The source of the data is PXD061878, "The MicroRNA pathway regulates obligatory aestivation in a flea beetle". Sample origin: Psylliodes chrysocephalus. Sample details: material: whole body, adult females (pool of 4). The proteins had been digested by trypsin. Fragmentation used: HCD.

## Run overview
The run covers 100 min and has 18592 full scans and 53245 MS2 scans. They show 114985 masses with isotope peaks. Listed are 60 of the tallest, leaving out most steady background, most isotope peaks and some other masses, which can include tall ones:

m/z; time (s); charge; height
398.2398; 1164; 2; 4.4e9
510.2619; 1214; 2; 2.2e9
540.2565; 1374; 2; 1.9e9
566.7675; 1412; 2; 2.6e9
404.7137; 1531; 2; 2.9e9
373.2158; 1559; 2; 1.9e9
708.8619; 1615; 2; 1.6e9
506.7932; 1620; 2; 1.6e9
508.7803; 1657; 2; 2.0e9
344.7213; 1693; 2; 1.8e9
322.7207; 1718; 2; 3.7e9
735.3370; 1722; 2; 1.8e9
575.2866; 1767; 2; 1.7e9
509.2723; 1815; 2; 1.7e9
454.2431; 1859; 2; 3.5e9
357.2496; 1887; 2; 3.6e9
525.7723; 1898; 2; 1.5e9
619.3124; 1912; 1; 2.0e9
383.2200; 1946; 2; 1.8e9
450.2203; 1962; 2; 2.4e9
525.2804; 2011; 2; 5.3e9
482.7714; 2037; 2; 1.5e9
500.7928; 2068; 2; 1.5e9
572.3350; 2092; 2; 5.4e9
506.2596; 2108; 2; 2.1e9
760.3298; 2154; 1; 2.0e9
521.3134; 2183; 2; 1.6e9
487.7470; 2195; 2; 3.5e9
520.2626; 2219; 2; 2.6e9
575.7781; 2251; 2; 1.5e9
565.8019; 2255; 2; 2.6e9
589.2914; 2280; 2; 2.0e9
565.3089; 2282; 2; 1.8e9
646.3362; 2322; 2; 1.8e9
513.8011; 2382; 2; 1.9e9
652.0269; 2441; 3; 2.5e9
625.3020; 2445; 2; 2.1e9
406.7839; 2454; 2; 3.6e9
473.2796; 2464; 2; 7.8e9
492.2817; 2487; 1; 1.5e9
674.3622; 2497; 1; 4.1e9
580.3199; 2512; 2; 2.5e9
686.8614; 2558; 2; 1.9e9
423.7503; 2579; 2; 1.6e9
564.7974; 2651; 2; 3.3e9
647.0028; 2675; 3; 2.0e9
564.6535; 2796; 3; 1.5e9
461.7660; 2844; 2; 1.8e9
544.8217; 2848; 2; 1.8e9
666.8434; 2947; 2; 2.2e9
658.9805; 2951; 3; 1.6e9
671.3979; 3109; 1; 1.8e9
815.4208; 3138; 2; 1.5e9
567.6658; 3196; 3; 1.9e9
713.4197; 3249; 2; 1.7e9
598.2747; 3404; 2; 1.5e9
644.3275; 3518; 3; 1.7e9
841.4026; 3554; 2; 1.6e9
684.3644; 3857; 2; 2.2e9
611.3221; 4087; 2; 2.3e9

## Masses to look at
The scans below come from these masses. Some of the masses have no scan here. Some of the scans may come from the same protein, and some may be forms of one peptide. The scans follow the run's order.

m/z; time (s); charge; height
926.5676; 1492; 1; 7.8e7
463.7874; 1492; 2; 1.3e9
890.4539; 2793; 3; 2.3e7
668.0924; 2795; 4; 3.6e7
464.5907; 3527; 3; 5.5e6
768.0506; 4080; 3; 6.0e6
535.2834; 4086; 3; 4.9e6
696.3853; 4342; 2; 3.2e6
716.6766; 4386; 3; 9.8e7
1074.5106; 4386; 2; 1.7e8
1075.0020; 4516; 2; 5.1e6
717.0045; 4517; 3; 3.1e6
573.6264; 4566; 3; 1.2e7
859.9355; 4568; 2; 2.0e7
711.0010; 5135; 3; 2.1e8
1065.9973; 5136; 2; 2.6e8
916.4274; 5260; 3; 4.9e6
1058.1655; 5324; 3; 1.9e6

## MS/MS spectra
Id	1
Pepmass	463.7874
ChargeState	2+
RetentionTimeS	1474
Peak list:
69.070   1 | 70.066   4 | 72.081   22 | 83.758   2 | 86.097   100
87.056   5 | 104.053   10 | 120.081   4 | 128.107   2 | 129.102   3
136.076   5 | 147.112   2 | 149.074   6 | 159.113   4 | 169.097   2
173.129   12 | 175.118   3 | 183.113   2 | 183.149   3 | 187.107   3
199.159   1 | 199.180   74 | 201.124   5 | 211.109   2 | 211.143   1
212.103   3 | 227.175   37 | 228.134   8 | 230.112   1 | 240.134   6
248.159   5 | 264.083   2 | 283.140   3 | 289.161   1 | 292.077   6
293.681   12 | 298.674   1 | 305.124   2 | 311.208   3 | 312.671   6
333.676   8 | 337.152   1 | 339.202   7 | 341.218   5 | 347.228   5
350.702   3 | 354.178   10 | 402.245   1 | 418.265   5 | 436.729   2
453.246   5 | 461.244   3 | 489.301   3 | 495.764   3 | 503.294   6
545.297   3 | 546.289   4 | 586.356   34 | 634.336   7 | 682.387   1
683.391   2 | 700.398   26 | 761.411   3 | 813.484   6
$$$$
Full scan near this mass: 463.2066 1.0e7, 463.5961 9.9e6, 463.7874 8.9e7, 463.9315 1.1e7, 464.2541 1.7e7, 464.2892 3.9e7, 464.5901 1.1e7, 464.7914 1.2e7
Peak assignments: 147.112: y1, 248.159: y2, 347.228: y3, 418.265: y4, 489.301: y5, 586.356: y6, 293.681: y6²⁺, 700.398: y7, 350.702: y7²⁺, 813.484: y8, 227.175: b2, 341.218: b3, 129.102: y1-H2O, 201.124: y4-NH3²⁺, 682.387: y7-H2O, 199.180: a2, 169.097: int(PA), 212.103: int(NP), 228.134: int(LN), 240.134: int(PAA), 283.140: int(NPA), 339.202: int(PAAV), 354.178: int(NPAA), 70.066: immonium P, 72.081: immonium V, 86.097: immonium L/I, 87.056: immonium N
Top candidate: ILNPAAVTK (prob. 0.99)
Source protein: a variant or close relative of Myosin heavy chain, muscle (PSYICH_LOCUS1747, A0A9P0CBR1)

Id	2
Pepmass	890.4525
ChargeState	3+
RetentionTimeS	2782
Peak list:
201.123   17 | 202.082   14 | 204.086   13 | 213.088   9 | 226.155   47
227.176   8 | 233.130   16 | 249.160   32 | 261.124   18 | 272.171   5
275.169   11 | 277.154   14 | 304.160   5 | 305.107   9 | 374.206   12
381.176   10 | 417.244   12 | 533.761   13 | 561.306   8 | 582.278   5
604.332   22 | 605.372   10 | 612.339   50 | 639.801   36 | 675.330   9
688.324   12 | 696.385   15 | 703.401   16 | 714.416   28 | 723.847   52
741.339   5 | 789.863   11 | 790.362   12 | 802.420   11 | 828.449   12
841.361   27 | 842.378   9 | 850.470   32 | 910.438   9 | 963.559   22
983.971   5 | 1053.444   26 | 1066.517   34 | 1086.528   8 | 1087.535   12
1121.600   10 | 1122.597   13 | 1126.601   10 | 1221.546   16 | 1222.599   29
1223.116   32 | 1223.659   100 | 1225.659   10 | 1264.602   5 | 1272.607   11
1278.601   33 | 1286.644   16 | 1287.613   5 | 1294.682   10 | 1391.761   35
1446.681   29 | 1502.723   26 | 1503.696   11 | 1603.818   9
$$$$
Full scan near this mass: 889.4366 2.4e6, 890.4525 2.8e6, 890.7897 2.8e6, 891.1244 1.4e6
Peak assignments: 275.169: y2, 604.332: y5, 703.401: y6, 850.470: y7, 963.559: y8, 1126.601: y9, 1223.659: y10, 612.339: y10²⁺, 1294.682: y11, 1391.761: y12, 696.385: y12²⁺, 1603.818: y14, 802.420: y14²⁺, 1222.599: y22²⁺, 1286.644: y23²⁺, 226.155: b2, 1066.517: b10, 533.761: b10²⁺, 582.278: b11²⁺, 1278.601: b12, 639.801: b12²⁺, 688.324: b13²⁺, 1446.681: b14, 723.847: b14²⁺, 910.438: b17²⁺, 983.971: b18²⁺, 201.123: int(SL), 213.088: int(DP), 233.130: int(PY-CO), 249.160: int(YL-CO), 261.124: int(PY), 277.154: int(YL), 374.206: int(PYL), 381.176: int(PDPA)
Top candidate: PKPAKQEGDDPDPAPYLFVSLEQK (prob. 0.99)
Source protein: Myosin heavy chain, muscle (PSYICH_LOCUS1747, A0A9P0CBR1)

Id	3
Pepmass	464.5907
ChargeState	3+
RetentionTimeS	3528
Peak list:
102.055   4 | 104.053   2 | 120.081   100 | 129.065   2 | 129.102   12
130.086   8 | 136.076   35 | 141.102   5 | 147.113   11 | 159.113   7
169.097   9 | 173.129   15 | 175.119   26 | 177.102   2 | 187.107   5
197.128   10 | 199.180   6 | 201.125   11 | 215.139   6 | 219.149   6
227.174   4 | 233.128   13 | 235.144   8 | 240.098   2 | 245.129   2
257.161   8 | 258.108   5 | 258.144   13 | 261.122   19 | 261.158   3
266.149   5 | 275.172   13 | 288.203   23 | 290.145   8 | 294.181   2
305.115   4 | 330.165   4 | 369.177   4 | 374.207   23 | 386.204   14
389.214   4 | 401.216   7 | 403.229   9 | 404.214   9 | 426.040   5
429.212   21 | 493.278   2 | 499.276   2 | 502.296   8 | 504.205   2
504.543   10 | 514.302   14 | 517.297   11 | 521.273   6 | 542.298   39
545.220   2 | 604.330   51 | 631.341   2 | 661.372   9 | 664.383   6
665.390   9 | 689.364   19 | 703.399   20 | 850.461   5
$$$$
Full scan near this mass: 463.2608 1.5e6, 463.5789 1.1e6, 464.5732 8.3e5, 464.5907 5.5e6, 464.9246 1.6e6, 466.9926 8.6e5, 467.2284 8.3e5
Against scan 2, the neutral mass is about 1277.59 Da lighter. Shared peaks include that scan's y2, y5, y6 and y7. Shifted by that mass: scan 2's b14 to 169.097 (b2 here).
Peak assignments: 147.113: y1, 275.172: y2, 404.214: y3, 517.297: y4, 604.330: y5, 703.399: y6, 850.461: y7, 169.097: b2, 266.149: b3, 429.212: b4, 542.298: b5, 689.364: b6, 129.102: y1-H2O, 130.086: y1-NH3, 257.161: y2-H2O, 258.144: y2-NH3, 386.204: y3-H2O, 141.102: a2, 401.216: a4, 514.302: a5, 661.372: a6, 159.113: int(VS-CO), 173.129: int(SL-CO), 187.107: int(VS), 201.125: int(SL), 233.128: int(PY-CO), 240.098: int(EQ-H2O), 258.108: int(EQ), 261.122: int(PY), 261.158: int(LF), 330.165: int(SLE), 374.207: int(PYL), 521.273: int(PYLF), 102.055: immonium E, 120.081: immonium F, 136.076: immonium Y
Top candidate: PAPYLFVSLEQK (prob. 0.99)
Source protein: Myosin heavy chain, muscle (PSYICH_LOCUS1747, A0A9P0CBR1)

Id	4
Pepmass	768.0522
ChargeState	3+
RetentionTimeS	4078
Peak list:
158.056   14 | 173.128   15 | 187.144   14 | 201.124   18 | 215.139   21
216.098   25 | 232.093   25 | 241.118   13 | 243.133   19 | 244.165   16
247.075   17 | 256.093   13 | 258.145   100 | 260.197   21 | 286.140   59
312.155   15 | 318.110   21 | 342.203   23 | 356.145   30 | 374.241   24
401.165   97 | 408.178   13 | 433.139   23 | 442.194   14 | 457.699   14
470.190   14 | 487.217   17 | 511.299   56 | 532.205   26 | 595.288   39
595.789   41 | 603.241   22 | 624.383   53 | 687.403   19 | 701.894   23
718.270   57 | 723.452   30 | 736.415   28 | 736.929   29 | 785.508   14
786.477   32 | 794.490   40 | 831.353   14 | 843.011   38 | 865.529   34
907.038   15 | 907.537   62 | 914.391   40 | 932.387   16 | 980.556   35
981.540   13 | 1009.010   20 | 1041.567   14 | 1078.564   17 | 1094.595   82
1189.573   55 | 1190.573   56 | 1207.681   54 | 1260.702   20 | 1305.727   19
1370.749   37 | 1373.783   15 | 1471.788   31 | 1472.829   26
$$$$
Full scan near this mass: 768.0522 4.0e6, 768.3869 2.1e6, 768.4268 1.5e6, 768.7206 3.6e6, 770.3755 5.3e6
Peak assignments: 260.197: y2, 374.241: y3, 511.299: y4, 624.383: y5, 723.452: y6, 794.490: y7, 865.529: y8, 980.556: y9, 1094.595: y10, 1207.681: y11, 1370.749: y12, 1471.788: y13, 1009.010: y18²⁺, 286.140: b2, 401.165: b3, 532.205: b4, 603.241: b5, 718.270: b6, 831.353: b7, 932.387: b8, 914.391: b8-H2O, 258.145: a2, 187.144: int(LT-CO), 215.139: int(LT), 247.075: int(DM), 318.110: int(DMA), 433.139: int(DMAD)
Top candidate: [Carbamidomethyl]-VEDMADLTYLNDAAVLHNLK (prob. 0.70)
Source protein: a variant or close relative of Myosin heavy chain, muscle (PSYICH_LOCUS1747, A0A9P0CBR1), if the peptide is right

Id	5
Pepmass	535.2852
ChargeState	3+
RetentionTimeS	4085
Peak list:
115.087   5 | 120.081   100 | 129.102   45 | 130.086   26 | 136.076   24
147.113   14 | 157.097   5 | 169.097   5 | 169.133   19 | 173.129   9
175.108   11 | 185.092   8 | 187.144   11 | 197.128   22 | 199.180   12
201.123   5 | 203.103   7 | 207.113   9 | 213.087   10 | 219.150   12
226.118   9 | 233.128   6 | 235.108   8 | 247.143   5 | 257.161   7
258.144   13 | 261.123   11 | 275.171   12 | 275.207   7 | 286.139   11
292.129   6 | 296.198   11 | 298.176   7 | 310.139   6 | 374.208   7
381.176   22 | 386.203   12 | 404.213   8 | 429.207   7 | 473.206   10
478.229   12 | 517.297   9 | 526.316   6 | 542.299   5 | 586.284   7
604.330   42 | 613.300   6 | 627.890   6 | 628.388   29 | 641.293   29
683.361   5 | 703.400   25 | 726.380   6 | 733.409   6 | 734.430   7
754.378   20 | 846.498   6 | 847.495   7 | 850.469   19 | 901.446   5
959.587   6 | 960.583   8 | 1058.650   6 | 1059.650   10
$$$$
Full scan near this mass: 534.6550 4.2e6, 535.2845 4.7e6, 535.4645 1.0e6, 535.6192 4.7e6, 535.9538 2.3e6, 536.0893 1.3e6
Relative to scan 3, the neutral mass is about 212.08 Da heavier. Recurring here: scan 3's y1, y2, y3, y4, y5, y6 and y7. Shifted by that mass: scan 3's b2 to 381.176 (b4 here), b3 to 478.229 (b5 here), b4 to 641.293 (b6 here), b5 to 754.378 (b7 here), b6 to 901.446 (b8 here).
Peak assignments: 147.113: y1, 275.171: y2, 404.213: y3, 517.297: y4, 604.330: y5, 703.400: y6, 850.469: y7, 213.087: b2, 310.139: b3, 381.176: b4, 478.229: b5, 641.293: b6, 754.378: b7, 901.446: b8, 129.102: y1-H2O, 130.086: y1-NH3, 257.161: y2-H2O, 258.144: y2-NH3, 386.203: y3-H2O, 292.129: b3-H2O, 185.092: a2, 613.300: a6, 726.380: a7, 169.097: int(PA), 173.129: int(SL-CO), 201.123: int(SL), 219.150: int(FV-CO), 233.128: int(PY-CO), 247.143: int(FV), 261.123: int(PY), 374.208: int(PYL), 542.299: int(PAPYL), 120.081: immonium F, 136.076: immonium Y
Top candidate: PDPAPYLFVSLEQK (prob. 0.99)
Source protein: Myosin heavy chain, muscle (PSYICH_LOCUS1747, A0A9P0CBR1)

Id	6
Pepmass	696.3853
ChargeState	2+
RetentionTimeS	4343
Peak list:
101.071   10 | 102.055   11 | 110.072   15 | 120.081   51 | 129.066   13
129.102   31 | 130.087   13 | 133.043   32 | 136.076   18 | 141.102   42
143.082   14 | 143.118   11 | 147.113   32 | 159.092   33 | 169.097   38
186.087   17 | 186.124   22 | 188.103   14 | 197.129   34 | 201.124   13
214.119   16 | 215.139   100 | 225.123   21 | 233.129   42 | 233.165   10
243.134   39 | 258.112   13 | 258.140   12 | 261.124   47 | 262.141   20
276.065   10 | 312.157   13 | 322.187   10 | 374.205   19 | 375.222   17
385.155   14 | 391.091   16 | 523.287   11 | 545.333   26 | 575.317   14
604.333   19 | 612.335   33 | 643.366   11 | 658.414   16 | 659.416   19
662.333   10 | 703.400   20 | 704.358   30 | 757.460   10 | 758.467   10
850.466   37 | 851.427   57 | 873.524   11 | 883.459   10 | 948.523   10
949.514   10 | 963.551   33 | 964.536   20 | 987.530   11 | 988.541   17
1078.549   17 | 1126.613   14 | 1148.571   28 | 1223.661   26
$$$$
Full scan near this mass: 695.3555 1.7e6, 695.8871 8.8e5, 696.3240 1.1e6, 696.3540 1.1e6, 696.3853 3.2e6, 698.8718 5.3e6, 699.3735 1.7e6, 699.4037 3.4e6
The same neutral mass as scan 3, in a different charge state, but 14 min later. The peaks in common include that scan's b2, y1, y5, y6 and y7.
Peak assignments: 147.113: y1, 604.333: y5, 703.400: y6, 850.466: y7, 963.551: y8, 1126.613: y9, 1223.661: y10, 612.335: y10²⁺, 169.097: b2, 988.541: b9, 129.102: y1-H2O, 130.087: y1-NH3, 141.102: a2, 374.205: int(PYL), 101.071: immonium Q, 102.055: immonium E, 120.081: immonium F, 136.076: immonium Y
Top candidate: PAPYLFVSLEQK (prob. 0.99)
Source protein: Myosin heavy chain, muscle (PSYICH_LOCUS1747, A0A9P0CBR1)

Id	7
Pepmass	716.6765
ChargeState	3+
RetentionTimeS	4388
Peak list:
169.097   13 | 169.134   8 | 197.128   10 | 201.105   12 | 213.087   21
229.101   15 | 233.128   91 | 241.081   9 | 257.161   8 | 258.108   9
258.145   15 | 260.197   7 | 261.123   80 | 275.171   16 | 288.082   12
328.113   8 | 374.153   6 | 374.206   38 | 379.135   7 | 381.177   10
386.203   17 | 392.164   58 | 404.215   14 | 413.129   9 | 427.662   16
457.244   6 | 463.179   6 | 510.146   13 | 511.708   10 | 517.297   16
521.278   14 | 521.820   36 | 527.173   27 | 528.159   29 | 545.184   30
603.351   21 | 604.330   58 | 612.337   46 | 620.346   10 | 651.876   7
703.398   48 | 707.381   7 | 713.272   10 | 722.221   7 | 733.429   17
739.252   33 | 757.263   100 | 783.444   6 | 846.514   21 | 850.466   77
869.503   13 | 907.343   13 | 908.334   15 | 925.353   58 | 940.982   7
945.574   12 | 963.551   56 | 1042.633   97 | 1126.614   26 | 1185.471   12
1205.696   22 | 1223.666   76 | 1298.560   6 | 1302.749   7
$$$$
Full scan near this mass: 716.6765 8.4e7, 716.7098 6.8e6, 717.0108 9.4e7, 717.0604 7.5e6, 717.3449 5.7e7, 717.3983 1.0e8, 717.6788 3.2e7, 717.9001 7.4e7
Relative to scan 2, the neutral mass is about 521.33 Da lighter. Recurring here: that scan's y2, y5, y6, y7, y8, y9, y10 and y10²⁺. Moved by the same mass: that scan's b10 to 545.184 (b5 here), b12 to 757.263 (b7 here), b14 to 925.353 (b9 here).
Peak assignments: 275.171: y2, 404.215: y3, 517.297: y4, 604.330: y5, 703.398: y6, 850.466: y7, 963.551: y8, 1126.614: y9, 1223.666: y10, 612.337: y10²⁺, 258.108: b2, 545.184: b5, 757.263: b7, 925.353: b9, 1185.471: b11, 1298.560: b12, 257.161: y2-H2O, 258.145: y2-NH3, 386.203: y3-H2O, 241.081: b2-NH3, 413.129: b4-NH3, 527.173: b5-H2O, 528.159: b5-NH3, 739.252: b7-H2O, 907.343: b9-H2O, 908.334: b9-NH3, 169.097: int(PA), 213.087: int(DP), 233.128: int(PY-CO), 261.123: int(PY), 288.082: int(GDD), 328.113: int(DDP), 374.206: int(PYL), 381.177: int(PDPA), 521.278: int(PYLF), 620.346: int(PYLFV), 707.381: int(PYLFVS)
Top candidate: QEGDDPDPAPYLFVSLEQK (prob. 0.99)
Source protein: Myosin heavy chain, muscle (PSYICH_LOCUS1747, A0A9P0CBR1)

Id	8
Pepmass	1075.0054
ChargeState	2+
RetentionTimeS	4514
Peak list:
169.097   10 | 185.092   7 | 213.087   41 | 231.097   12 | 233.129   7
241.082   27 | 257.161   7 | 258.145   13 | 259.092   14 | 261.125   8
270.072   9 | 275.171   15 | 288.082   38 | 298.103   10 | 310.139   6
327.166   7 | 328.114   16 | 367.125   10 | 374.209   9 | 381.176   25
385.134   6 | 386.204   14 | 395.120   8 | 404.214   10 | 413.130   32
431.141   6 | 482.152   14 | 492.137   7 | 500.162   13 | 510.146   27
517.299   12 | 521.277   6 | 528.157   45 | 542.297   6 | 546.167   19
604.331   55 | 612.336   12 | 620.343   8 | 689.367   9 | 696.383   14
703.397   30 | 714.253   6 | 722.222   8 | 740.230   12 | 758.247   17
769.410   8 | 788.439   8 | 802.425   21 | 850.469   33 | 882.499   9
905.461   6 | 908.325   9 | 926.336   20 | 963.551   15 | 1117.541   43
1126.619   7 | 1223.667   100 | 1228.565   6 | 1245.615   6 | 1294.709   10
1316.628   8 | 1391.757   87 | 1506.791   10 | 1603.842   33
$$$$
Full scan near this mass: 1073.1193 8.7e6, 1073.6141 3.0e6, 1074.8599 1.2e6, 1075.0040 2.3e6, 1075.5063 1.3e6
Compared with scan 7, this peptide measures about 0.99 Da heavier. Shared peaks include scan 7's y4, y5, y6, y7, y8, y9, y10 and y10²⁺. Shifted by that mass: scan 7's b2 to 259.092, b5 to 546.167, b7 to 758.247, b9 to 926.336.
Peak assignments: 275.171: y2, 404.214: y3, 517.299: y4, 604.331: y5, 703.397: y6, 850.469: y7, 963.551: y8, 1126.619: y9, 1223.667: y10, 612.336: y10²⁺, 1294.709: y11, 1391.757: y12, 696.383: y12²⁺, 1506.791: y13, 1603.842: y14, 802.425: y14²⁺, 259.092: b2, 431.141: b4, 546.167: b5, 758.247: b7, 926.336: b9, 257.161: y2-H2O, 258.145: y2-NH3, 386.204: y3-H2O, 241.082: b2-H2O, 298.103: b3-H2O, 413.130: b4-H2O, 528.157: b5-H2O, 740.230: b7-H2O, 908.325: b9-H2O, 231.097: a2, 169.097: int(PA), 185.092: int(DP-CO), 213.087: int(DP), 233.129: int(PY-CO), 261.125: int(PY), 288.082: int(GDD), 310.139: int(PDP), 328.114: int(DDP), 374.209: int(PYL), 381.176: int(PDPA), 385.134: int(GDDP), 521.277: int(PYLF), 542.297: int(PAPYL), 620.343: int(PYLFV), 689.367: int(PAPYLF)
Top candidate: Q[Deamidated]EGDDPDPAPYLFVSLEQK (prob. 0.99)
Source protein: Myosin heavy chain, muscle (PSYICH_LOCUS1747, A0A9P0CBR1)

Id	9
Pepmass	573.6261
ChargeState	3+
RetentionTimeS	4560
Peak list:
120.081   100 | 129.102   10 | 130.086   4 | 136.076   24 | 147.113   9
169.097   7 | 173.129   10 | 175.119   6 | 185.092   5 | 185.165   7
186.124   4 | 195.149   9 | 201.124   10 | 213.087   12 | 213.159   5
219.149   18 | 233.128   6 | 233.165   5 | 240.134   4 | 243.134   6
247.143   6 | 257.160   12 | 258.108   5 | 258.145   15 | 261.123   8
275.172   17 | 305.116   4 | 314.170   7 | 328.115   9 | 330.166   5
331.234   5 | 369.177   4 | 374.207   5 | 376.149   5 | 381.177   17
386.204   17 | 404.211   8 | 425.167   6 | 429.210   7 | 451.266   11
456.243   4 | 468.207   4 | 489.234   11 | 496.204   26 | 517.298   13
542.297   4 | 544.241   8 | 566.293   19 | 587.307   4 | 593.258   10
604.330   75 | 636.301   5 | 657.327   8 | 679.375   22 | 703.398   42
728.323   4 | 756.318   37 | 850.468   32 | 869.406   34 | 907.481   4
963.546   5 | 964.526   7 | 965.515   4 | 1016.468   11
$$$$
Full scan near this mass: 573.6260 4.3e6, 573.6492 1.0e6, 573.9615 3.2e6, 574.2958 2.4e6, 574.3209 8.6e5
Against scan 5, this peptide measures about 115.02 Da heavier. The peaks in common include scan 5's y1, y2, y3, y4, y5, y6 and y7. Moved by the same mass: that scan's b2 to 328.115 (b3 here), b3 to 425.167 (b4 here), b4 to 496.204 (b5 here), b5 to 593.258 (b6 here), b6 to 756.318 (b7 here).
Peak assignments: 147.113: y1, 275.172: y2, 404.211: y3, 517.298: y4, 604.330: y5, 703.398: y6, 850.468: y7, 963.546: y8, 213.087: b2, 328.115: b3, 425.167: b4, 496.204: b5, 593.258: b6, 756.318: b7, 869.406: b8, 1016.468: b9, 129.102: y1-H2O, 130.086: y1-NH3, 257.160: y2-H2O, 258.145: y2-NH3, 386.204: y3-H2O, 587.307: y5-NH3, 185.092: a2, 468.207: a5, 728.323: a7, 169.097: int(PA), 173.129: int(SL-CO), 201.124: int(SL), 219.149: int(FV-CO), 233.128: int(PY-CO), 243.134: int(LE), 247.143: int(FV), 258.108: int(EQ), 261.123: int(PY), 330.166: int(SLE), 374.207: int(PYL), 381.177: int(PDPA), 542.297: int(PAPYL), 120.081: immonium F, 136.076: immonium Y
Top candidate: DPDPAPYLFVSLEQK (prob. 0.98)
Source protein: Myosin heavy chain, muscle (PSYICH_LOCUS1747, A0A9P0CBR1)

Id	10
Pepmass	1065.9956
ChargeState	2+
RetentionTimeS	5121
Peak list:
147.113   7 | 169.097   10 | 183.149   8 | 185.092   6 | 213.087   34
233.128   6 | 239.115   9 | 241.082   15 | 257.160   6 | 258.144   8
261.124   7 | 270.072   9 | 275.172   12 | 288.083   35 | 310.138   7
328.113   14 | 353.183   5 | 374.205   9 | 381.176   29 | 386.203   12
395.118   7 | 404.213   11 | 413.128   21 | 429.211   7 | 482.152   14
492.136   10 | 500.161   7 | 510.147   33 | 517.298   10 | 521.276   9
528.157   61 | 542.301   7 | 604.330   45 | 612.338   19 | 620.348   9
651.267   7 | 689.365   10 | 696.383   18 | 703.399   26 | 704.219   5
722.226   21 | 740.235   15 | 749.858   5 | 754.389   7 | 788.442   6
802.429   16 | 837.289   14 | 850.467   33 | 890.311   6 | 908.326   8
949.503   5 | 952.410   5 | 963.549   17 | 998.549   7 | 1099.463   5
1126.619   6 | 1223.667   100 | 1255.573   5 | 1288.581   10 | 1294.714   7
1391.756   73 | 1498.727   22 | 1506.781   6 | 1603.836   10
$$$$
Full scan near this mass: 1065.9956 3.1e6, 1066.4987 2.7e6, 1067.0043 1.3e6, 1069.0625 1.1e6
Compared with scan 7, the neutral mass is about 17.03 Da lighter. The peaks in common include that scan's y4, y5, y6, y7, y8, y9, y10 and y10²⁺. Moved by the same mass: that scan's b2 to 241.082, b5 to 528.157, b7 to 740.235, b9 to 908.326.
Peak assignments: 147.113: y1, 275.172: y2, 404.213: y3, 517.298: y4, 604.330: y5, 703.399: y6, 850.467: y7, 963.549: y8, 1126.619: y9, 1223.667: y10, 612.338: y10²⁺, 1294.714: y11, 1391.756: y12, 696.383: y12²⁺, 1506.781: y13, 1603.836: y14, 802.429: y14²⁺, 241.082: b2, 413.128: b4, 528.157: b5, 740.235: b7, 837.289: b8, 908.326: b9, 257.160: y2-H2O, 258.144: y2-NH3, 386.203: y3-H2O, 395.118: b4-H2O, 510.147: b5-H2O, 722.226: b7-H2O, 890.311: b9-H2O, 213.087: a2, 500.161: a5, 169.097: int(PA), 233.128: int(PY-CO), 261.124: int(PY), 288.083: int(GDD), 310.138: int(PDP), 328.113: int(DDP), 374.205: int(PYL), 381.176: int(PDPA), 429.211: int(PAPY), 521.276: int(PYLF), 542.301: int(PAPYL), 620.348: int(PYLFV), 689.365: int(PAPYLF)
Top candidate: [Gln->pyro-Glu]-QEGDDPDPAPYLFVSLEQK (prob. 0.99)
Source protein: Myosin heavy chain, muscle (PSYICH_LOCUS1747, A0A9P0CBR1)

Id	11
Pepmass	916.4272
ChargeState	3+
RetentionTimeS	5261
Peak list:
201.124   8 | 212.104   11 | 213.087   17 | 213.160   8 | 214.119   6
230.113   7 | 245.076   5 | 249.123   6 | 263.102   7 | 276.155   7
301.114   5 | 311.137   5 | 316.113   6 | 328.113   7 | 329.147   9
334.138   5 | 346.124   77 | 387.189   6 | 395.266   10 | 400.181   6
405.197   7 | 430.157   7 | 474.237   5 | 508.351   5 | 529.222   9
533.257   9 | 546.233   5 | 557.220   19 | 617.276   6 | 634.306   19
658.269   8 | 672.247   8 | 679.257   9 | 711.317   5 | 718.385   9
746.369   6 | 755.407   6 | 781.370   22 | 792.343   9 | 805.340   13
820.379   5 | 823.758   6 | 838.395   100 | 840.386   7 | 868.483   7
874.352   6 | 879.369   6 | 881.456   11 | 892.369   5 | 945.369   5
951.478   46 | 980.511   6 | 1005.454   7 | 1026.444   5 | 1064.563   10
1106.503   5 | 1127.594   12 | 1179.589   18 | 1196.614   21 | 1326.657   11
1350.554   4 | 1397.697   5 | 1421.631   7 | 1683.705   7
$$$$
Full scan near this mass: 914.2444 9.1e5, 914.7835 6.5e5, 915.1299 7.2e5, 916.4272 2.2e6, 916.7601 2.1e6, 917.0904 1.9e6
Peak assignments: 276.155: y2, 405.197: y3, 533.257: y4, 634.306: y5, 781.370: y6, 838.395: y7, 951.478: y8, 1064.563: y9, 1179.589: y10, 1326.657: y11, 1397.697: y12, 214.119: b2, 329.147: b3, 400.181: b4, 529.222: b5, 658.269: b6, 805.340: b7, 892.369: b8, 1005.454: b9, 1106.503: b10, 1683.705: b15, 387.189: y3-H2O, 617.276: y5-NH3, 820.379: y7-H2O, 311.137: b3-H2O, 874.352: b8-H2O, 201.124: int(SL), 212.104: int(TQ-H2O), 230.113: int(TQ), 245.076: int(DE), 249.123: int(FT), 263.102: int(FD), 301.114: int(NDA), 316.113: int(DAE), 328.113: int(TDE-H2O), 334.138: int(AFD), 346.124: int(TDE), 430.157: int(NDAE)
Top candidate: VNDAEEFSLTDEAFDILGFTQEEK (prob. 0.99)
Source protein: a variant or close relative of Myosin heavy chain, muscle (PSYICH_LOCUS1747, A0A9P0CBR1)

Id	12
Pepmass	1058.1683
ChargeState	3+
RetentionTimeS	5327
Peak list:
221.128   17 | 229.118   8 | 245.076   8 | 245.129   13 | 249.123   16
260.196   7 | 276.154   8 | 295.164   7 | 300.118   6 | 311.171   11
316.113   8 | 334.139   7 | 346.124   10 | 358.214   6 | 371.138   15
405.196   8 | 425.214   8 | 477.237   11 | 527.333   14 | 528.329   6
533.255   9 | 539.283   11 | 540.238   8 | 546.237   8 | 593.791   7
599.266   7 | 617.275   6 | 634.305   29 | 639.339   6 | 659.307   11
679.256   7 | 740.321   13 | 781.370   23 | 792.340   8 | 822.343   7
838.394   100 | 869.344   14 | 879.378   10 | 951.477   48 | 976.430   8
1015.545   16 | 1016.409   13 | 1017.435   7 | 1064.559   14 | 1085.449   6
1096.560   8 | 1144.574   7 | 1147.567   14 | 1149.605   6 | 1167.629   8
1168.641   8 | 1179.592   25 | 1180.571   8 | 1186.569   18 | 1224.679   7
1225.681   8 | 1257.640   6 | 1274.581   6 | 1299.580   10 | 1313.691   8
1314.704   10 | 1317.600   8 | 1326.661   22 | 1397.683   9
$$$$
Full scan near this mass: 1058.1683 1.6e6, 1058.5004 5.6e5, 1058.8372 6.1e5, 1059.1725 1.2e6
Relative to scan 11, this peptide measures about 425.22 Da heavier. Shared peaks include that scan's y5, y6, y7, y8, y9, y10, y11 and y12. Shifted by that mass: scan 11's b2 to 639.339 (b6 here), b8 to 1317.600 (b12 here).
Peak assignments: 276.154: y2, 405.196: y3, 533.255: y4, 634.305: y5, 781.370: y6, 838.394: y7, 951.477: y8, 1064.559: y9, 1179.592: y10, 1326.661: y11, 1397.683: y12, 639.339: b6, 1317.600: b12, 617.275: y5-NH3, 1299.580: b12-H2O, 221.128: int(FT-CO), 229.118: int(DI), 245.076: int(DE), 249.123: int(FT), 311.171: int(PNV), 316.113: int(DAE), 334.139: int(AFD), 346.124: int(TDE), 425.214: int(PNVN), 477.237: int(EFSL), 540.238: int(PNVND)
Top candidate: TIPNVNDAEEFSLTDEAFDILGFTQEEK (prob. 0.90)
Source protein: a variant or close relative of Myosin heavy chain, muscle (PSYICH_LOCUS1747, A0A9P0CBR1)

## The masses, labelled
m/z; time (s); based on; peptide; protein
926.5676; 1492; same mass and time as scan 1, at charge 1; ILNPAAVTK; a variant or close relative of Myosin heavy chain, muscle (A0A9P0CBR1)
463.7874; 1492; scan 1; ILNPAAVTK; a variant or close relative of Myosin heavy chain, muscle (A0A9P0CBR1)
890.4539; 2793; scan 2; PKPAKQEGDDPDPAPYLFVSLEQK; Myosin heavy chain, muscle (A0A9P0CBR1)
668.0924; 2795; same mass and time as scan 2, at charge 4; PKPAKQEGDDPDPAPYLFVSLEQK; Myosin heavy chain, muscle (A0A9P0CBR1)
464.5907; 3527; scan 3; PAPYLFVSLEQK; Myosin heavy chain, muscle (A0A9P0CBR1)
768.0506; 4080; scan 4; [Carbamidomethyl]-VEDMADLTYLNDAAVLHNLK (uncertain); a variant or close relative of Myosin heavy chain, muscle (A0A9P0CBR1), if the peptide is right
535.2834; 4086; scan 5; PDPAPYLFVSLEQK; Myosin heavy chain, muscle (A0A9P0CBR1)
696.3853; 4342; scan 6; PAPYLFVSLEQK; Myosin heavy chain, muscle (A0A9P0CBR1)
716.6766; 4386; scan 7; QEGDDPDPAPYLFVSLEQK; Myosin heavy chain, muscle (A0A9P0CBR1)
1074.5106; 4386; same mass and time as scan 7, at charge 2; QEGDDPDPAPYLFVSLEQK; Myosin heavy chain, muscle (A0A9P0CBR1)
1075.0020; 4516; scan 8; Q[Deamidated]EGDDPDPAPYLFVSLEQK; Myosin heavy chain, muscle (A0A9P0CBR1)
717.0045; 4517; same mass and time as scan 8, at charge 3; Q[Deamidated]EGDDPDPAPYLFVSLEQK; Myosin heavy chain, muscle (A0A9P0CBR1)
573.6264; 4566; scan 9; DPDPAPYLFVSLEQK; Myosin heavy chain, muscle (A0A9P0CBR1)
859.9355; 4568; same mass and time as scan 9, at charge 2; DPDPAPYLFVSLEQK; Myosin heavy chain, muscle (A0A9P0CBR1)
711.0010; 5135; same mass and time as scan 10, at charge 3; [Gln->pyro-Glu]-QEGDDPDPAPYLFVSLEQK; Myosin heavy chain, muscle (A0A9P0CBR1)
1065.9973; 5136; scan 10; [Gln->pyro-Glu]-QEGDDPDPAPYLFVSLEQK; Myosin heavy chain, muscle (A0A9P0CBR1)
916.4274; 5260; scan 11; VNDAEEFSLTDEAFDILGFTQEEK; a variant or close relative of Myosin heavy chain, muscle (A0A9P0CBR1)
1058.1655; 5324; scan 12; TIPNVNDAEEFSLTDEAFDILGFTQEEK; a variant or close relative of Myosin heavy chain, muscle (A0A9P0CBR1)

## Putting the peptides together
- Scans 1, 2, 3, 5, 6, 7, 8, 9, 10, 11 and 12: 8 peptides of Myosin heavy chain, muscle (PSYICH_LOCUS1747, A0A9P0CBR1) or of its close relatives. Scan 4 may belong here too.